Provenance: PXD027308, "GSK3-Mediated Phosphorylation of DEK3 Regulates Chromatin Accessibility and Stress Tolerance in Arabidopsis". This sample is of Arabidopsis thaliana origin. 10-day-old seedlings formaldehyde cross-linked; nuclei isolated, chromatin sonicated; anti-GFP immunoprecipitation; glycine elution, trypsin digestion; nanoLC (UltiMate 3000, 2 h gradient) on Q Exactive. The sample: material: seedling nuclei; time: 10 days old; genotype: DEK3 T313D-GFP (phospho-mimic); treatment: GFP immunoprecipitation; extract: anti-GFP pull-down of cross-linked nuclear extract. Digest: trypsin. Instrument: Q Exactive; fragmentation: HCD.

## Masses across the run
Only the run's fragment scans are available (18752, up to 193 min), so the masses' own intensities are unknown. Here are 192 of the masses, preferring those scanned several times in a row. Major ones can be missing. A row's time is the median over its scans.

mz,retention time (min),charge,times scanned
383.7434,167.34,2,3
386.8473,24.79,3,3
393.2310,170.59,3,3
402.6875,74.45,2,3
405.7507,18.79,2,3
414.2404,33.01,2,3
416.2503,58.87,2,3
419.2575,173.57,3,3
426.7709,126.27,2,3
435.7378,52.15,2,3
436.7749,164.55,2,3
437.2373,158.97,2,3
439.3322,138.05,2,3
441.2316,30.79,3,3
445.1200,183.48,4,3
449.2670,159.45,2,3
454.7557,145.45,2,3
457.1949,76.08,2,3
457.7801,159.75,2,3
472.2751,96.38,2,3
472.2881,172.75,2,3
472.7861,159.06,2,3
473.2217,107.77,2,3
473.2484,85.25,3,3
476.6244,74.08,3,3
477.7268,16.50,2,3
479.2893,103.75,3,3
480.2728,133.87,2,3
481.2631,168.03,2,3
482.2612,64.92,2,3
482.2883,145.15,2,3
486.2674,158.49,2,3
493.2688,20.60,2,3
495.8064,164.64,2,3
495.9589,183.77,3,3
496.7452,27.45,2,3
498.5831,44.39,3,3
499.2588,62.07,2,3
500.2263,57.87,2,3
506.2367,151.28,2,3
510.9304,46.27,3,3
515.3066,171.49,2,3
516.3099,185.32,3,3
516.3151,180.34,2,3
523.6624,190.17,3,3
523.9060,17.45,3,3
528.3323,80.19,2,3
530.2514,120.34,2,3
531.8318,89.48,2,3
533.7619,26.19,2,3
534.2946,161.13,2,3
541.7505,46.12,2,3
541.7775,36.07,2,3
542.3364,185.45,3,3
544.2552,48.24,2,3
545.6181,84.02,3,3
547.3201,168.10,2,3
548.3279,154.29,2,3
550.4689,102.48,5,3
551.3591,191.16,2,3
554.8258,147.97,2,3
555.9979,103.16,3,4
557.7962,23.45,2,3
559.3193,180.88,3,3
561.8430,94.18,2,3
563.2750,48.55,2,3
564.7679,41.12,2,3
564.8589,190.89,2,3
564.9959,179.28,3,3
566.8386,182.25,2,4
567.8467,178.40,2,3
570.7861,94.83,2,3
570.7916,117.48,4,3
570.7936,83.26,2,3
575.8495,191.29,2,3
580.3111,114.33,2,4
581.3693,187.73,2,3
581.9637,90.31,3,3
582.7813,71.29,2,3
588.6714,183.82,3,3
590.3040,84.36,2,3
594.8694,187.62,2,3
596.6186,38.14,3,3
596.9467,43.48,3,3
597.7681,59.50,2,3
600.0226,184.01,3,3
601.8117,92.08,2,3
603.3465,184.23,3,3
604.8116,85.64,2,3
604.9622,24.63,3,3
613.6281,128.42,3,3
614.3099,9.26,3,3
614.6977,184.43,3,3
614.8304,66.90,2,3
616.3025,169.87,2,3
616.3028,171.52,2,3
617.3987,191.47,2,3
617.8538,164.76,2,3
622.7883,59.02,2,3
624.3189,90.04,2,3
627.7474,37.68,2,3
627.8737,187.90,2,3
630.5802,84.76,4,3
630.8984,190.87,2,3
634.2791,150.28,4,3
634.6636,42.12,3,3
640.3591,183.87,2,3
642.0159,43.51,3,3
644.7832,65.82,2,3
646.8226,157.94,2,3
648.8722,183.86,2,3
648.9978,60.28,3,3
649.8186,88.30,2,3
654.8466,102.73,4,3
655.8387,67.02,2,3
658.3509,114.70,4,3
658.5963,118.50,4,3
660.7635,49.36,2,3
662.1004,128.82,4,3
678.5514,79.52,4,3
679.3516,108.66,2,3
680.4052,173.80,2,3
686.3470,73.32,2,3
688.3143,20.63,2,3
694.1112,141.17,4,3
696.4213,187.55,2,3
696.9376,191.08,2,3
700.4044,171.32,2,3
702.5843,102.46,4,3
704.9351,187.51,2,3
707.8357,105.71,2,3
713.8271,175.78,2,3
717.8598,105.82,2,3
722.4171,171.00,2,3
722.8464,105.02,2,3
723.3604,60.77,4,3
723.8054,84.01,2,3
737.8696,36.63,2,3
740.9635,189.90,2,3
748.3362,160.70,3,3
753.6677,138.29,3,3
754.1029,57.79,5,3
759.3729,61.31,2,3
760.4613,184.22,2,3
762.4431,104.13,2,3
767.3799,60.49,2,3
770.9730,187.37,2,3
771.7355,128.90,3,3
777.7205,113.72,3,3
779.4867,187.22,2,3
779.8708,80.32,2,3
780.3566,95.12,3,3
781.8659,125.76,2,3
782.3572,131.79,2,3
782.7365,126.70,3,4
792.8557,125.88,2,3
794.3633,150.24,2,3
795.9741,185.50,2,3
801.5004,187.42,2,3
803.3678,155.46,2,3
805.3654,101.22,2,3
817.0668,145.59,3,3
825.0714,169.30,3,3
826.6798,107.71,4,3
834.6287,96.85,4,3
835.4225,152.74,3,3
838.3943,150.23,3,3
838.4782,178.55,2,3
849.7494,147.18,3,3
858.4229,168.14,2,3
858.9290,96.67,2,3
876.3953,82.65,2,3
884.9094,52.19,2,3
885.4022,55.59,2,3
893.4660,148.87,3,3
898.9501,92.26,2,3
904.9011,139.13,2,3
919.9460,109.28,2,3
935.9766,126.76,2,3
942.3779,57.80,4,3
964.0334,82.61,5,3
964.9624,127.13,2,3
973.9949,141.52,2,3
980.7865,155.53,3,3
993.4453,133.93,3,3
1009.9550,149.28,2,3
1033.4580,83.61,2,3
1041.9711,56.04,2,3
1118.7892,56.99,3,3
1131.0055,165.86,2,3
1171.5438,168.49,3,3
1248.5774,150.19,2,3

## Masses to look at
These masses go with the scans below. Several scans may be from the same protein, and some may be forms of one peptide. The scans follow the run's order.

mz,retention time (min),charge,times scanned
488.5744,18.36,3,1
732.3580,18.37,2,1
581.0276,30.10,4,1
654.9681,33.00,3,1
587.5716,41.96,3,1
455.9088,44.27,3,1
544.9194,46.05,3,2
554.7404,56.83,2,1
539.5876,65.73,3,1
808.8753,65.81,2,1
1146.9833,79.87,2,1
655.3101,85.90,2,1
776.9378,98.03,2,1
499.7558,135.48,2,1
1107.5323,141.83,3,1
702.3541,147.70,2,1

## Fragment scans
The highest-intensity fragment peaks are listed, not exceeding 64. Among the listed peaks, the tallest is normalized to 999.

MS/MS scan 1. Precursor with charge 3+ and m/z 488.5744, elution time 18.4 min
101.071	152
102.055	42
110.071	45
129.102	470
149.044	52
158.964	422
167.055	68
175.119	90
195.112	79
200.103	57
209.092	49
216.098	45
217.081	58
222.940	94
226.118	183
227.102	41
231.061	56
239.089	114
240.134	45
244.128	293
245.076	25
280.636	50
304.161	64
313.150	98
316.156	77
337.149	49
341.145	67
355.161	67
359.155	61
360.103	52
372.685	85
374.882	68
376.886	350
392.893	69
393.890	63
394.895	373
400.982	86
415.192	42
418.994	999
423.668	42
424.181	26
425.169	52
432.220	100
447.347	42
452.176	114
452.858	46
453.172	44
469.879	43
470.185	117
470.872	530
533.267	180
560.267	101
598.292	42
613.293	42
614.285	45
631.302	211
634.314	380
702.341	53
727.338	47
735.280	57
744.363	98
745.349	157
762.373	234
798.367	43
Fragment matches: 175.119 is y1, 304.161 is y2, 432.220 is y3, 533.267 is y4, 634.314 is y5, 762.373 is y6, 244.128 is b2, 560.267 is b5, 280.636 is b5++, 631.302 is b6, 316.156 is b6++, 702.341 is b7, 415.192 is y3-NH3, 744.363 is y6-H2O, 745.349 is y6-NH3, 372.685 is y6-H2O++, 226.118 is b2-H2O, 227.102 is b2-NH3, 613.293 is b6-H2O, 341.145 is internal TQE-H2O, 359.155 is internal TQE, 101.071 is Q immonium, 102.055 is E immonium
Proposed peptides:
#1 DKTSQAAQTTQER: very high, 99%
Protein: Late embryogenesis abundant protein 7 (LEA7, Q96270)

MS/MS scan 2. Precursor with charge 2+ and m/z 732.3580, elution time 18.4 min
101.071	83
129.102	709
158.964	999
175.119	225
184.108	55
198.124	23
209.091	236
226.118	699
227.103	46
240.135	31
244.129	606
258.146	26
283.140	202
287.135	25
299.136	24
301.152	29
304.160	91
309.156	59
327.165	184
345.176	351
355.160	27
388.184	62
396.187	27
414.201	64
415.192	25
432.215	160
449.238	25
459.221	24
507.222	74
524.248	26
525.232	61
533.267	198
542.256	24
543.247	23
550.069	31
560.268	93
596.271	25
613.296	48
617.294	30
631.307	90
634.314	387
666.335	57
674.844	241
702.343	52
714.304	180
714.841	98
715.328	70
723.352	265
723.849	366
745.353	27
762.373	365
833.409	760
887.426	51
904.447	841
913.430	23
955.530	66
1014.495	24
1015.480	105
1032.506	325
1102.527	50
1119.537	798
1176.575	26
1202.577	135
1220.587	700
The same neutral mass as scan 1, at another charge and at about the same time. Shared peaks include that scan's b5, b6, b7, y1, y2, y4, y5 and y6.
Fragment matches: 175.119 is y1, 304.160 is y2, 533.267 is y4, 634.314 is y5, 762.373 is y6, 833.409 is y7, 904.447 is y8, 1119.537 is y10, 1220.587 is y11, 674.844 is y12++, 244.129 is b2, 345.176 is b3, 560.268 is b5, 631.307 is b6, 702.343 is b7, 287.135 is y2-NH3, 415.192 is y3-NH3, 617.294 is y5-NH3, 745.353 is y6-NH3, 887.426 is y8-NH3, 1202.577 is y11-H2O, 666.335 is y12-NH3++, 226.118 is b2-H2O, 227.103 is b2-NH3, 327.165 is b3-H2O, 414.201 is b4-H2O, 542.256 is b5-H2O, 613.296 is b6-H2O, 913.430 is b9-H2O, 723.352 is p-H2O++, 723.849 is p-NH3++, 283.140 is internal AQT-H2O, 301.152 is internal AQT, 388.184 is internal TSQA, 459.221 is internal QTTQ, 101.071 is Q immonium
Proposed peptides:
#1 DKTSQAAQTTQER: very high, 99%
Protein: Late embryogenesis abundant protein 7 (LEA7, Q96270)

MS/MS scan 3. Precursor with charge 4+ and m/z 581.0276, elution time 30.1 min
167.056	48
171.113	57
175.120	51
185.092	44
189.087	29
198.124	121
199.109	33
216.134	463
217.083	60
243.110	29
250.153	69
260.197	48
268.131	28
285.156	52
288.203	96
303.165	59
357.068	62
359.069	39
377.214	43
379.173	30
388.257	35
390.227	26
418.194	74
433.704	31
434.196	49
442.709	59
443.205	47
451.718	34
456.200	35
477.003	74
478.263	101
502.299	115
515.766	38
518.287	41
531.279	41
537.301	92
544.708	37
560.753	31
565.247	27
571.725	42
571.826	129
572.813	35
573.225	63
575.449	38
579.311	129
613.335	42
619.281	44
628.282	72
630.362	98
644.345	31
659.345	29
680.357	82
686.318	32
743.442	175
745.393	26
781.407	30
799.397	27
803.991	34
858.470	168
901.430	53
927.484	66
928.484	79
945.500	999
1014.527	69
Fragment matches: 175.120 is y1, 377.214 is y3, 478.263 is y4, 579.311 is y5, 680.357 is y6, 781.407 is y7, 217.083 is b2, 456.200 is b8++, 628.282 is b12++, 619.281 is b12-H2O++, 189.087 is a2
Proposed peptides:
#1 TDEGNKEHVSSAPSTTTTTTTR: high, 90%
Protein: Late embryogenesis abundant protein 7 (LEA7, Q96270)
Likely interfering peptide: SKSDLQNQLK, charge 2, m/z 580.82; its peaks: 216.134 is b2, 260.197 is y2, 303.165 is b3, 388.257 is y3, 418.194 is b4, 502.299 is y4, 531.279 is b5, 630.362 is y5, 743.442 is y6, 858.470 is y7, 945.500 is y8, 1014.527 is b9

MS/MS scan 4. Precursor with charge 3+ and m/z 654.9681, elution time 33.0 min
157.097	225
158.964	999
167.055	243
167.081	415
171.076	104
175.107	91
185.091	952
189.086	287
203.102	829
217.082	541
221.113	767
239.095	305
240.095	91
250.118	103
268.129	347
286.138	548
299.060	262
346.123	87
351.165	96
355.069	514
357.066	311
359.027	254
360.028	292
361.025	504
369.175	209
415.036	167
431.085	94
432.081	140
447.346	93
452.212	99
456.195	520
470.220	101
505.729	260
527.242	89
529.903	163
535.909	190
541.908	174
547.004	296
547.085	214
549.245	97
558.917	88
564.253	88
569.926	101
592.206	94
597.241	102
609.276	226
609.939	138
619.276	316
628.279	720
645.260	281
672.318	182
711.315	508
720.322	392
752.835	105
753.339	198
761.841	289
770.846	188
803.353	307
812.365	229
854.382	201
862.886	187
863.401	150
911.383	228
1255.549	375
Against scan 3, the neutral mass is about 358.20 Da lighter. Shared peaks include scan 3's b2, b8++ and b12++. Moved by the same mass: scan 3's y5 to 221.113 (y2 here).
Fragment matches: 221.113 is y2, 217.082 is b2, 346.123 is b3, 911.383 is b8, 456.195 is b8++, 505.729 is b9++, 549.245 is b10++, 1255.549 is b12, 628.279 is b12++, 720.322 is b14++, 770.846 is b15++, 203.102 is y2-H2O, 619.276 is b12-H2O++, 711.315 is b14-H2O++, 761.841 is b15-H2O++, 812.365 is b16-H2O++, 862.886 is b17-H2O++, 189.086 is a2, 268.129 is internal PST-H2O, 286.138 is internal PST
Proposed peptides:
#1 TDEGNKEHVSSAPSTTTTT: very high, 99%
Protein: Late embryogenesis abundant protein 7 (LEA7, Q96270)

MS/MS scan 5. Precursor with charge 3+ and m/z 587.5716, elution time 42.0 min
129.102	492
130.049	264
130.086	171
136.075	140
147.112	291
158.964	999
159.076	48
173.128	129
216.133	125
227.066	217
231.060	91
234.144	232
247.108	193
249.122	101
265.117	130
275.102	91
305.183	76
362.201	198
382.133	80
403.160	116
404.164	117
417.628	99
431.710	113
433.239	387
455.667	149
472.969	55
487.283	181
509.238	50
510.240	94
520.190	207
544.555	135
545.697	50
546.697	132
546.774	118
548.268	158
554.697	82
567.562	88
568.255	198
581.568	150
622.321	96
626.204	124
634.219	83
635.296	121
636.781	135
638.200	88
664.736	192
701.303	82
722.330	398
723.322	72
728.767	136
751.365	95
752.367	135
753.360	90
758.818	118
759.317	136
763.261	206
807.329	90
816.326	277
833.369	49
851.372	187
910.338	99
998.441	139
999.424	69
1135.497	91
Fragment matches: 147.112 is y1, 234.144 is y2, 305.183 is y3, 362.201 is y4, 433.239 is y5, 548.268 is y6, 635.296 is y7, 722.330 is y8, 851.372 is y9, 998.441 is y10, 1135.497 is y11, 568.255 is y11++, 636.781 is y12++, 701.303 is y13++, 758.818 is y14++, 816.326 is y15++, 544.555 is y15+++, 130.049 is b1, 626.204 is b5, 763.261 is b6, 382.133 is b6++, 910.338 is b7, 455.667 is b7++, 520.190 is b8++, 664.736 is b11++, 728.767 is b13++, 129.102 is y1-H2O, 130.086 is y1-NH3, 216.133 is y2-H2O, 833.369 is y9-H2O, 807.329 is y15-H2O++, 227.066 is b2-H2O, 554.697 is b9-H2O++, 581.568 is p-H2O+++, 159.076 is internal AS, 231.060 is internal DD, 404.164 is internal EHH, 759.317 is y14++ M+1
Proposed peptides:
#1 (ac)-SDDEHHFESSDAGASK: very high, 99%
Protein: Eukaryotic translation initiation factor 5A-3 (ELF5A-3, Q9C505)

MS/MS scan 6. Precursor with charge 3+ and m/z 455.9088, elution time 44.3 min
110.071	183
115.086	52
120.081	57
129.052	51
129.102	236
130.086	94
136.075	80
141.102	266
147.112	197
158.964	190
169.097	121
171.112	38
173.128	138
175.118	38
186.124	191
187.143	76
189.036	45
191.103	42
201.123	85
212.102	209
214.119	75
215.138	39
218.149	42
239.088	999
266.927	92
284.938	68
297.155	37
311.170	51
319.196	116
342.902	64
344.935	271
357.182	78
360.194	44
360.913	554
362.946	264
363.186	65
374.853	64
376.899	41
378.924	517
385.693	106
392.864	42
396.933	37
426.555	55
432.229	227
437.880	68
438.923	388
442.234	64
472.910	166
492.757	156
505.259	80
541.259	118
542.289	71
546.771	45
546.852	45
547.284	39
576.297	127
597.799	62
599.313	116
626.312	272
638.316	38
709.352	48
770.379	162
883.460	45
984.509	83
Fragment matches: 147.112 is y1, 218.149 is y2, 319.196 is y3, 505.259 is y5, 576.297 is y6, 357.182 is y7++, 770.379 is y8, 385.693 is y8++, 883.460 is y9, 442.234 is y9++, 984.509 is y10, 492.757 is y10++, 542.289 is y11++, 599.313 is y12++, 432.229 is y13+++, 169.097 is b2, 129.102 is y1-H2O, 130.086 is y1-NH3, 201.123 is y2-NH3, 141.102 is a2, 311.170 is internal PNV, 110.071 is H immonium
Proposed peptides:
#1 APNVTLGHAADTAK: very high, 99%
Protein: Uncharacterized protein (AN1_LOCUS19522, A0A654FTE8)

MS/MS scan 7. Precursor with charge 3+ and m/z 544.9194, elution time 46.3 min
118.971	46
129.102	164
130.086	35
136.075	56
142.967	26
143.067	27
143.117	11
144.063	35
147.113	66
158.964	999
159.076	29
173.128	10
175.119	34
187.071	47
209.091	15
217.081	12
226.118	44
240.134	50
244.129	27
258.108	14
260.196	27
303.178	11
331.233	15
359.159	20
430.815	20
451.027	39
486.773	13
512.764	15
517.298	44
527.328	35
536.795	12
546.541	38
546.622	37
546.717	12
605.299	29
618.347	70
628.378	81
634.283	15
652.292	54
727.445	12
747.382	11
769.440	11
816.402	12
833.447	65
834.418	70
Fragment matches: 147.113 is y1, 260.196 is y2, 331.233 is y3, 517.298 is y5, 618.347 is y6, 747.382 is y7, 834.418 is y8, 244.129 is b2, 652.292 is b6, 129.102 is y1-H2O, 130.086 is y1-NH3, 816.402 is y8-H2O, 226.118 is b2-H2O, 634.283 is b6-H2O, 258.108 is internal GEA, 136.075 is Y immonium
Proposed peptides:
#1 DKTGSYM(ox)SETGEAIK: very high, 99%
Protein: Late embryogenesis abundant protein 7 (LEA7, Q96270)

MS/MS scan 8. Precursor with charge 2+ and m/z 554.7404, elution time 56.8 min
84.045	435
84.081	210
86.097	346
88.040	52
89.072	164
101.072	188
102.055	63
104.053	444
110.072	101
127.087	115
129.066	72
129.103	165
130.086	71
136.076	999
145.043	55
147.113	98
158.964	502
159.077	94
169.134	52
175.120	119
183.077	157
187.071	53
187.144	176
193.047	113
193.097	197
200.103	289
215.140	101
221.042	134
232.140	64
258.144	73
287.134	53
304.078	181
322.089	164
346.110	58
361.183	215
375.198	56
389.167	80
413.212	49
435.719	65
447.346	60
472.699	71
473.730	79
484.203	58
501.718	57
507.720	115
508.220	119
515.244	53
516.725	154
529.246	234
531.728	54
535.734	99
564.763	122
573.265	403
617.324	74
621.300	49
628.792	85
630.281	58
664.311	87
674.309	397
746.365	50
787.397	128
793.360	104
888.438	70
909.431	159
Fragment matches: 175.120 is y1, 232.140 is y2, 361.183 is y3, 573.265 is y5, 287.134 is y5++, 674.309 is y6, 787.397 is y7, 888.438 is y8, 221.042 is b2, 322.089 is b3, 435.719 is y8-H2O++, 304.078 is b3-H2O, 193.047 is a2, 84.045 is E-H2O immonium, 86.097 is L/I immonium, 88.040 is D immonium, 102.055 is E immonium
Proposed peptides:
#1 C[+45.9877]ATITPDEGR: high, 90%
Protein: Cytosolic isocitrate dehydrogenase [NADP] (CICDH, Q9SRZ6) (or a close relative)

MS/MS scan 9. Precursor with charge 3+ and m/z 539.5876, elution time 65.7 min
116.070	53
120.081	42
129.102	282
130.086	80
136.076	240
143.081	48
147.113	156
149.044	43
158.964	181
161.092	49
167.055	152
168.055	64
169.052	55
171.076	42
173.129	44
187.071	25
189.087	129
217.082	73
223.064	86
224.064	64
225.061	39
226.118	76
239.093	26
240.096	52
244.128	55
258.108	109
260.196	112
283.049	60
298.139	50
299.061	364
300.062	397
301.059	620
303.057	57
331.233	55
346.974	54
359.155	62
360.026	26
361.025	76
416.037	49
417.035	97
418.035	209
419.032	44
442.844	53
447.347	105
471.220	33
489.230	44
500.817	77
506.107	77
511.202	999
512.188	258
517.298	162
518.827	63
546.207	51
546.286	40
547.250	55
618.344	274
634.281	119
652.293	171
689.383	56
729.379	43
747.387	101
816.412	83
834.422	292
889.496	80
Compared with scan 7, the neutral mass is about 16.00 Da lighter. Recurring here: scan 7's b6, y1, y2, y3, y5, y6, y7 and y8.
Fragment matches: 147.113 is y1, 260.196 is y2, 331.233 is y3, 517.298 is y5, 618.344 is y6, 747.387 is y7, 834.422 is y8, 244.128 is b2, 489.230 is b5, 652.293 is b6, 129.102 is y1-H2O, 130.086 is y1-NH3, 729.379 is y7-H2O, 816.412 is y8-H2O, 226.118 is b2-H2O, 471.220 is b5-H2O, 634.281 is b6-H2O, 240.096 is internal GEA-H2O, 258.108 is internal GEA, 359.155 is internal TGEA, 136.076 is Y immonium
Proposed peptides:
#1 DKTGSYMSETGEAIK: very high, 99%
Protein: Late embryogenesis abundant protein 7 (LEA7, Q96270)

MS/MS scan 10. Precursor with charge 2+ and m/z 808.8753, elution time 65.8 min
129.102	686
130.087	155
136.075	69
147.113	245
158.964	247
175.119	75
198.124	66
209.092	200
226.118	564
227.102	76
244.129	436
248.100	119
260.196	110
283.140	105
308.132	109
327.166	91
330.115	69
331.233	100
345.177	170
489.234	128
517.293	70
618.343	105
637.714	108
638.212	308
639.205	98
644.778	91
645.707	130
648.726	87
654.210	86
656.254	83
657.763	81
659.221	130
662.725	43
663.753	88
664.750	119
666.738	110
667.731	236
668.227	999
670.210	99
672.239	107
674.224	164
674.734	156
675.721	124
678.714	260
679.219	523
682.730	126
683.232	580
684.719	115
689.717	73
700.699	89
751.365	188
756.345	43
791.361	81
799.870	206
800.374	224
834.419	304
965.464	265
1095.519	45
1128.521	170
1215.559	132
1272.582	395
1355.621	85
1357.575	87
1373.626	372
Same neutral mass as scan 9, in a different charge state and at about the same time. Recurring here: scan 9's b2, b5, y1, y2, y3, y5, y6 and y8.
Fragment matches: 147.113 is y1, 260.196 is y2, 331.233 is y3, 517.293 is y5, 618.343 is y6, 834.419 is y8, 965.464 is y9, 1128.521 is y10, 1215.559 is y11, 1272.582 is y12, 1373.626 is y13, 751.365 is y14++, 244.129 is b2, 345.177 is b3, 489.234 is b5, 1357.575 is b13, 129.102 is y1-H2O, 130.087 is y1-NH3, 1355.621 is y13-H2O, 226.118 is b2-H2O, 227.102 is b2-NH3, 327.166 is b3-H2O, 799.870 is p-H2O++, 800.374 is p-NH3++, 136.075 is Y immonium
Proposed peptides:
#1 DKTGSYMSETGEAIK: very high, 99%
Protein: Late embryogenesis abundant protein 7 (LEA7, Q96270)

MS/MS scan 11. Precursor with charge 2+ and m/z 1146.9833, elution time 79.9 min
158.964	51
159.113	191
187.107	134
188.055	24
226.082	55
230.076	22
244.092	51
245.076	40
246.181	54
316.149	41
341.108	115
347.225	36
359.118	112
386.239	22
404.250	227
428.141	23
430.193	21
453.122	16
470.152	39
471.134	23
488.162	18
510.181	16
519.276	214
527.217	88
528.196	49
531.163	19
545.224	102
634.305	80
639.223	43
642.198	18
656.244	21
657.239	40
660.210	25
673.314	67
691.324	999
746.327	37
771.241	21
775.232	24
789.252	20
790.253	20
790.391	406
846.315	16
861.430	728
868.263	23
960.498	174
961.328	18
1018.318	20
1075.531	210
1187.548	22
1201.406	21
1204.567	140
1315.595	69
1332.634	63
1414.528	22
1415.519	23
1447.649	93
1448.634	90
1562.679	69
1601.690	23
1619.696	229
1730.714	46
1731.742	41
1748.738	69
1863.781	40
Fragment matches: 246.181 is y2, 347.225 is y3, 404.250 is y4, 519.276 is y5, 634.305 is y6, 691.324 is y7, 790.391 is y8, 861.430 is y9, 960.498 is y10, 1075.531 is y11, 1204.567 is y12, 1332.634 is y13, 1447.649 is y14, 1562.679 is y15, 1619.696 is y16, 1748.738 is y17, 1863.781 is y18, 187.107 is b2, 316.149 is b3, 430.193 is b4, 545.224 is b5, 846.315 is b8, 961.328 is b9, 386.239 is y4-H2O, 673.314 is y7-H2O, 1187.548 is y12-NH3, 1315.595 is y13-NH3, 1601.690 is y16-H2O, 1730.714 is y17-H2O, 527.217 is b5-H2O, 528.196 is b5-NH3, 656.244 is b6-H2O, 657.239 is b6-NH3, 1201.406 is b11-NH3, 1414.528 is b13-H2O, 1415.519 is b13-NH3, 159.113 is a2, 226.082 is internal EN-H2O, 230.076 is internal ND, 244.092 is internal EN, 245.076 is internal DE, 341.108 is internal END-H2O, 359.118 is internal END, 488.162 is internal ENDE
Proposed peptides:
#1 SVENDEGDDQEDVAVGDDGTVK: very high, 99%
Protein: Uncharacterized protein (AN1_LOCUS19522, A0A654FTE8)

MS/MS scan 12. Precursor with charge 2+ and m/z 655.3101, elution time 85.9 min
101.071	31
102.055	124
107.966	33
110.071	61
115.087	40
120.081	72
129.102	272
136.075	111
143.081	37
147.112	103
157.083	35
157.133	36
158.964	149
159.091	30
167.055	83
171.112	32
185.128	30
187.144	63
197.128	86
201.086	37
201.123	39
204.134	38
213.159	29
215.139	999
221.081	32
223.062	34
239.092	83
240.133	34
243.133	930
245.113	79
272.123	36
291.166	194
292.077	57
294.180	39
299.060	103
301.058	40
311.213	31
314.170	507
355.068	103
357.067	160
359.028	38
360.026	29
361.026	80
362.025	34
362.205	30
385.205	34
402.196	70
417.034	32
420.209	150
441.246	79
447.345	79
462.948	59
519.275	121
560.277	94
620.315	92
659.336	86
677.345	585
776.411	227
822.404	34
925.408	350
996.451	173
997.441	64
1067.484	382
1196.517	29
Fragment matches: 147.112 is y1, 204.134 is y2, 291.166 is y3, 420.209 is y4, 519.275 is y5, 677.345 is y7, 776.411 is y8, 925.408 is y9, 996.451 is y10, 1067.484 is y11, 1196.517 is y12, 243.133 is b2, 314.170 is b3, 385.205 is b4, 129.102 is y1-H2O, 402.196 is y4-H2O, 659.336 is y7-H2O, 215.139 is a2, 115.087 is internal AA-CO, 143.081 is internal AA, 201.086 is internal EA, 201.123 is internal TV, 272.123 is internal EAA, 292.077 is internal AAC[+45.9877], 102.055 is E immonium
Proposed peptides:
#1 LEAAC[+45.9877]VGTVESGK: high, 90%
Protein: Cytosolic isocitrate dehydrogenase [NADP] (CICDH, Q9SRZ6)

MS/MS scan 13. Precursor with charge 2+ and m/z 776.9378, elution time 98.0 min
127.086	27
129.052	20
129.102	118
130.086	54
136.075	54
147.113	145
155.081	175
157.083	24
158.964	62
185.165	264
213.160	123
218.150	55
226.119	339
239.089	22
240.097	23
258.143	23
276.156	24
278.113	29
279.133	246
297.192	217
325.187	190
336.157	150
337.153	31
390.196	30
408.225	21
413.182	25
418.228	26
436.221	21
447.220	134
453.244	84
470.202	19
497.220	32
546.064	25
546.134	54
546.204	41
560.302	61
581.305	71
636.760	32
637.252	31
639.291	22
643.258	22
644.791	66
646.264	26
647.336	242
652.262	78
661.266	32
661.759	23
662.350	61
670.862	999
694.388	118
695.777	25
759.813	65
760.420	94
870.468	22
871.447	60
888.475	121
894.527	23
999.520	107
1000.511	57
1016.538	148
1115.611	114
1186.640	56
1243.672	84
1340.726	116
Fragment matches: 147.113 is y1, 276.156 is y2, 390.196 is y3, 447.220 is y4, 560.302 is y5, 647.336 is y6, 760.420 is y7, 888.475 is y8, 1016.538 is y9, 1115.611 is y10, 1186.640 is y11, 1243.672 is y12, 1340.726 is y13, 670.862 is y13++, 213.160 is b2, 129.102 is y1-H2O, 130.086 is y1-NH3, 258.143 is y2-H2O, 870.468 is y8-H2O, 871.447 is y8-NH3, 999.520 is y9-NH3, 662.350 is y13-NH3++, 185.165 is a2, 127.086 is internal PG-CO, 155.081 is internal PG, 226.119 is internal PGA, 325.187 is internal VPGA, 453.244 is internal PGAVQ, 581.305 is internal PGAVQQ
Proposed peptides:
#1 IVPGAVQQISLGNEK: very high, 99%
Protein: Serine carboxypeptidase-like 19 (SCPL19, Q8VZU3)

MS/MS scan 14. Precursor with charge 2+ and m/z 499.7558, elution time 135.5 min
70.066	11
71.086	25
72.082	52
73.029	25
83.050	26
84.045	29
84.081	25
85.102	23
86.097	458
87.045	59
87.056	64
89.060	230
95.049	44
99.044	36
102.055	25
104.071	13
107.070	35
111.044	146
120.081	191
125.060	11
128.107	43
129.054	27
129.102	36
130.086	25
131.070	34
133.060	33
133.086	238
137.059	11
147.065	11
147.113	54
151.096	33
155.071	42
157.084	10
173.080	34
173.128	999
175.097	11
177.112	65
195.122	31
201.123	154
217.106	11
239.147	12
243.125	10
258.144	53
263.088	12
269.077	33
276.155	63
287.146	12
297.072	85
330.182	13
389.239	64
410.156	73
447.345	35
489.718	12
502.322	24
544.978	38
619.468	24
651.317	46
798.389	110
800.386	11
Fragment matches: 147.113 is y1, 276.155 is y2, 389.239 is y3, 502.322 is y4, 651.317 is y5, 798.389 is y6, 201.123 is b2, 129.102 is y1-H2O, 130.086 is y1-NH3, 258.144 is y2-H2O, 330.182 is b3-H2O, 173.128 is a2, 263.088 is internal C[+45.9877]I, 269.077 is internal FC[+45.9877]-CO, 297.072 is internal FC[+45.9877], 410.156 is internal IFC[+45.9877], 84.045 is E-H2O immonium, 84.081 is K-NH3 immonium, 86.097 is L/I immonium, 102.055 is E immonium, 120.081 is F immonium
Proposed peptides:
#1 SIFC[+45.9877]IIEK: high, 90%
Protein: Co-chaperone protein p23-1 (P23-1, Q8L7U4)

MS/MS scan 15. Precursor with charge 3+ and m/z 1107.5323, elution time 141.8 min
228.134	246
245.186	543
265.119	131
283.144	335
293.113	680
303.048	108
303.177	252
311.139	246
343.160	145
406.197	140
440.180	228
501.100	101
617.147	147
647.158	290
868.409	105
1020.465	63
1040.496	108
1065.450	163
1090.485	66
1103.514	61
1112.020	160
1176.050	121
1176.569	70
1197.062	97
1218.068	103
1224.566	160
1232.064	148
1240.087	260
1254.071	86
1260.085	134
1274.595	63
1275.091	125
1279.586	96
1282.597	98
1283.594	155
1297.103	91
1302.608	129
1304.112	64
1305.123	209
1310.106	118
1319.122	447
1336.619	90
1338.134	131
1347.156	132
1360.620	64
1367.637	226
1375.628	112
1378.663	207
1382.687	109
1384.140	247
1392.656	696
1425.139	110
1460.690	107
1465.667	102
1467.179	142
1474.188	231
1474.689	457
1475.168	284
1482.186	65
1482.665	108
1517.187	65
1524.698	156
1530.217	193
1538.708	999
Fragment matches: no assignments
Proposed peptides: none found

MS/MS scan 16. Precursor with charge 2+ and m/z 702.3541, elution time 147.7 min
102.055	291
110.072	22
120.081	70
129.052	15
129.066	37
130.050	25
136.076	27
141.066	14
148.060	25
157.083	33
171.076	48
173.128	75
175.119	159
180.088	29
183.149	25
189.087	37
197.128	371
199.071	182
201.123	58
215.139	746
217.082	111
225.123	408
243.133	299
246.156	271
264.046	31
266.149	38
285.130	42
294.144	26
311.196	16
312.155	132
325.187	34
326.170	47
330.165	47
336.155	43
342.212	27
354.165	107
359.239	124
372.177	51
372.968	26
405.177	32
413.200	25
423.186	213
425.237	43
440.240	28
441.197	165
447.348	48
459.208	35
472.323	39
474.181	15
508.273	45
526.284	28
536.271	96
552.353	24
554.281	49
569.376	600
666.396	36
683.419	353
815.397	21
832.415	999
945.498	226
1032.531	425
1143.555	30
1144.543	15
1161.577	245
Fragment matches: 175.119 is y1, 246.156 is y2, 359.239 is y3, 472.323 is y4, 569.376 is y5, 683.419 is y6, 342.212 is y6++, 832.415 is y7, 945.498 is y8, 1032.531 is y9, 1161.577 is y10, 243.133 is b2, 372.177 is b3, 459.208 is b4, 552.353 is y5-NH3, 666.396 is y6-NH3, 1143.555 is y10-H2O, 1144.543 is y10-NH3, 225.123 is b2-H2O, 354.165 is b3-H2O, 441.197 is b4-H2O, 554.281 is b5-H2O, 102.055 is a1, 215.139 is a2, 173.128 is internal SL-CO, 189.087 is internal ES-CO, 199.071 is internal ES-H2O, 201.123 is internal SL, 217.082 is internal ES, 264.046 is internal C[+45.9877]N, 312.155 is internal LES-H2O, 325.187 is internal NPI, 330.165 is internal LES, 474.181 is internal LC[+45.9877]NP
Proposed peptides:
#1 ELESLC[+45.9877]NPIIAR: high, 90%
Protein: Heat shock 70 kDa protein 4 (HSP70-4, Q9LHA8)

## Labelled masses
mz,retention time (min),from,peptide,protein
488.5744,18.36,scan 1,DKTSQAAQTTQER,LEA7
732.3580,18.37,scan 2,DKTSQAAQTTQER,LEA7
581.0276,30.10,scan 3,TDEGNKEHVSSAPSTTTTTTTR,LEA7
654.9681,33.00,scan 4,TDEGNKEHVSSAPSTTTTT,LEA7
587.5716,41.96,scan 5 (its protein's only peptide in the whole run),(ac)-SDDEHHFESSDAGASK,ELF5A-3 (rests on one peptide)
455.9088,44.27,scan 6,APNVTLGHAADTAK,Uncharacterized protein (A0A654FTE8)
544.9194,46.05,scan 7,DKTGSYM(ox)SETGEAIK,LEA7
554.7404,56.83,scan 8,C[+45.9877]ATITPDEGR,CICDH (or a close relative)
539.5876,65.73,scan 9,DKTGSYMSETGEAIK,LEA7
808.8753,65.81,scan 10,DKTGSYMSETGEAIK,LEA7
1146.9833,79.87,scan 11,SVENDEGDDQEDVAVGDDGTVK,Uncharacterized protein (A0A654FTE8)
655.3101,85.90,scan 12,LEAAC[+45.9877]VGTVESGK,CICDH
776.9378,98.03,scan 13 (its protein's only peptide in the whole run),IVPGAVQQISLGNEK,SCPL19 (rests on one peptide)
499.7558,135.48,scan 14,SIFC[+45.9877]IIEK,P23-1
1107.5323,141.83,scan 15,not assigned,-
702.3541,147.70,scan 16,ELESLC[+45.9877]NPIIAR,HSP70-4

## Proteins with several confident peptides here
- Scans 1, 2, 3, 4, 7, 9 and 10: 4 peptides of Late embryogenesis abundant protein 7 (LEA7, Q96270). These scans cover residues 60-72, 78-92 and 143-164 of its 169 residues.
- Scans 6 and 11: 2 peptides of Uncharacterized protein (AN1_LOCUS19522, A0A654FTE8). These scans cover residues 67-80 and 102-123 of its 130 residues.
- Scans 8 and 12: 2 peptides of Cytosolic isocitrate dehydrogenase [NADP] (CICDH, Q9SRZ6). These scans cover residues 75-84 and 359-371 of its 410 residues. 1 of the peptides could also come from a close relative.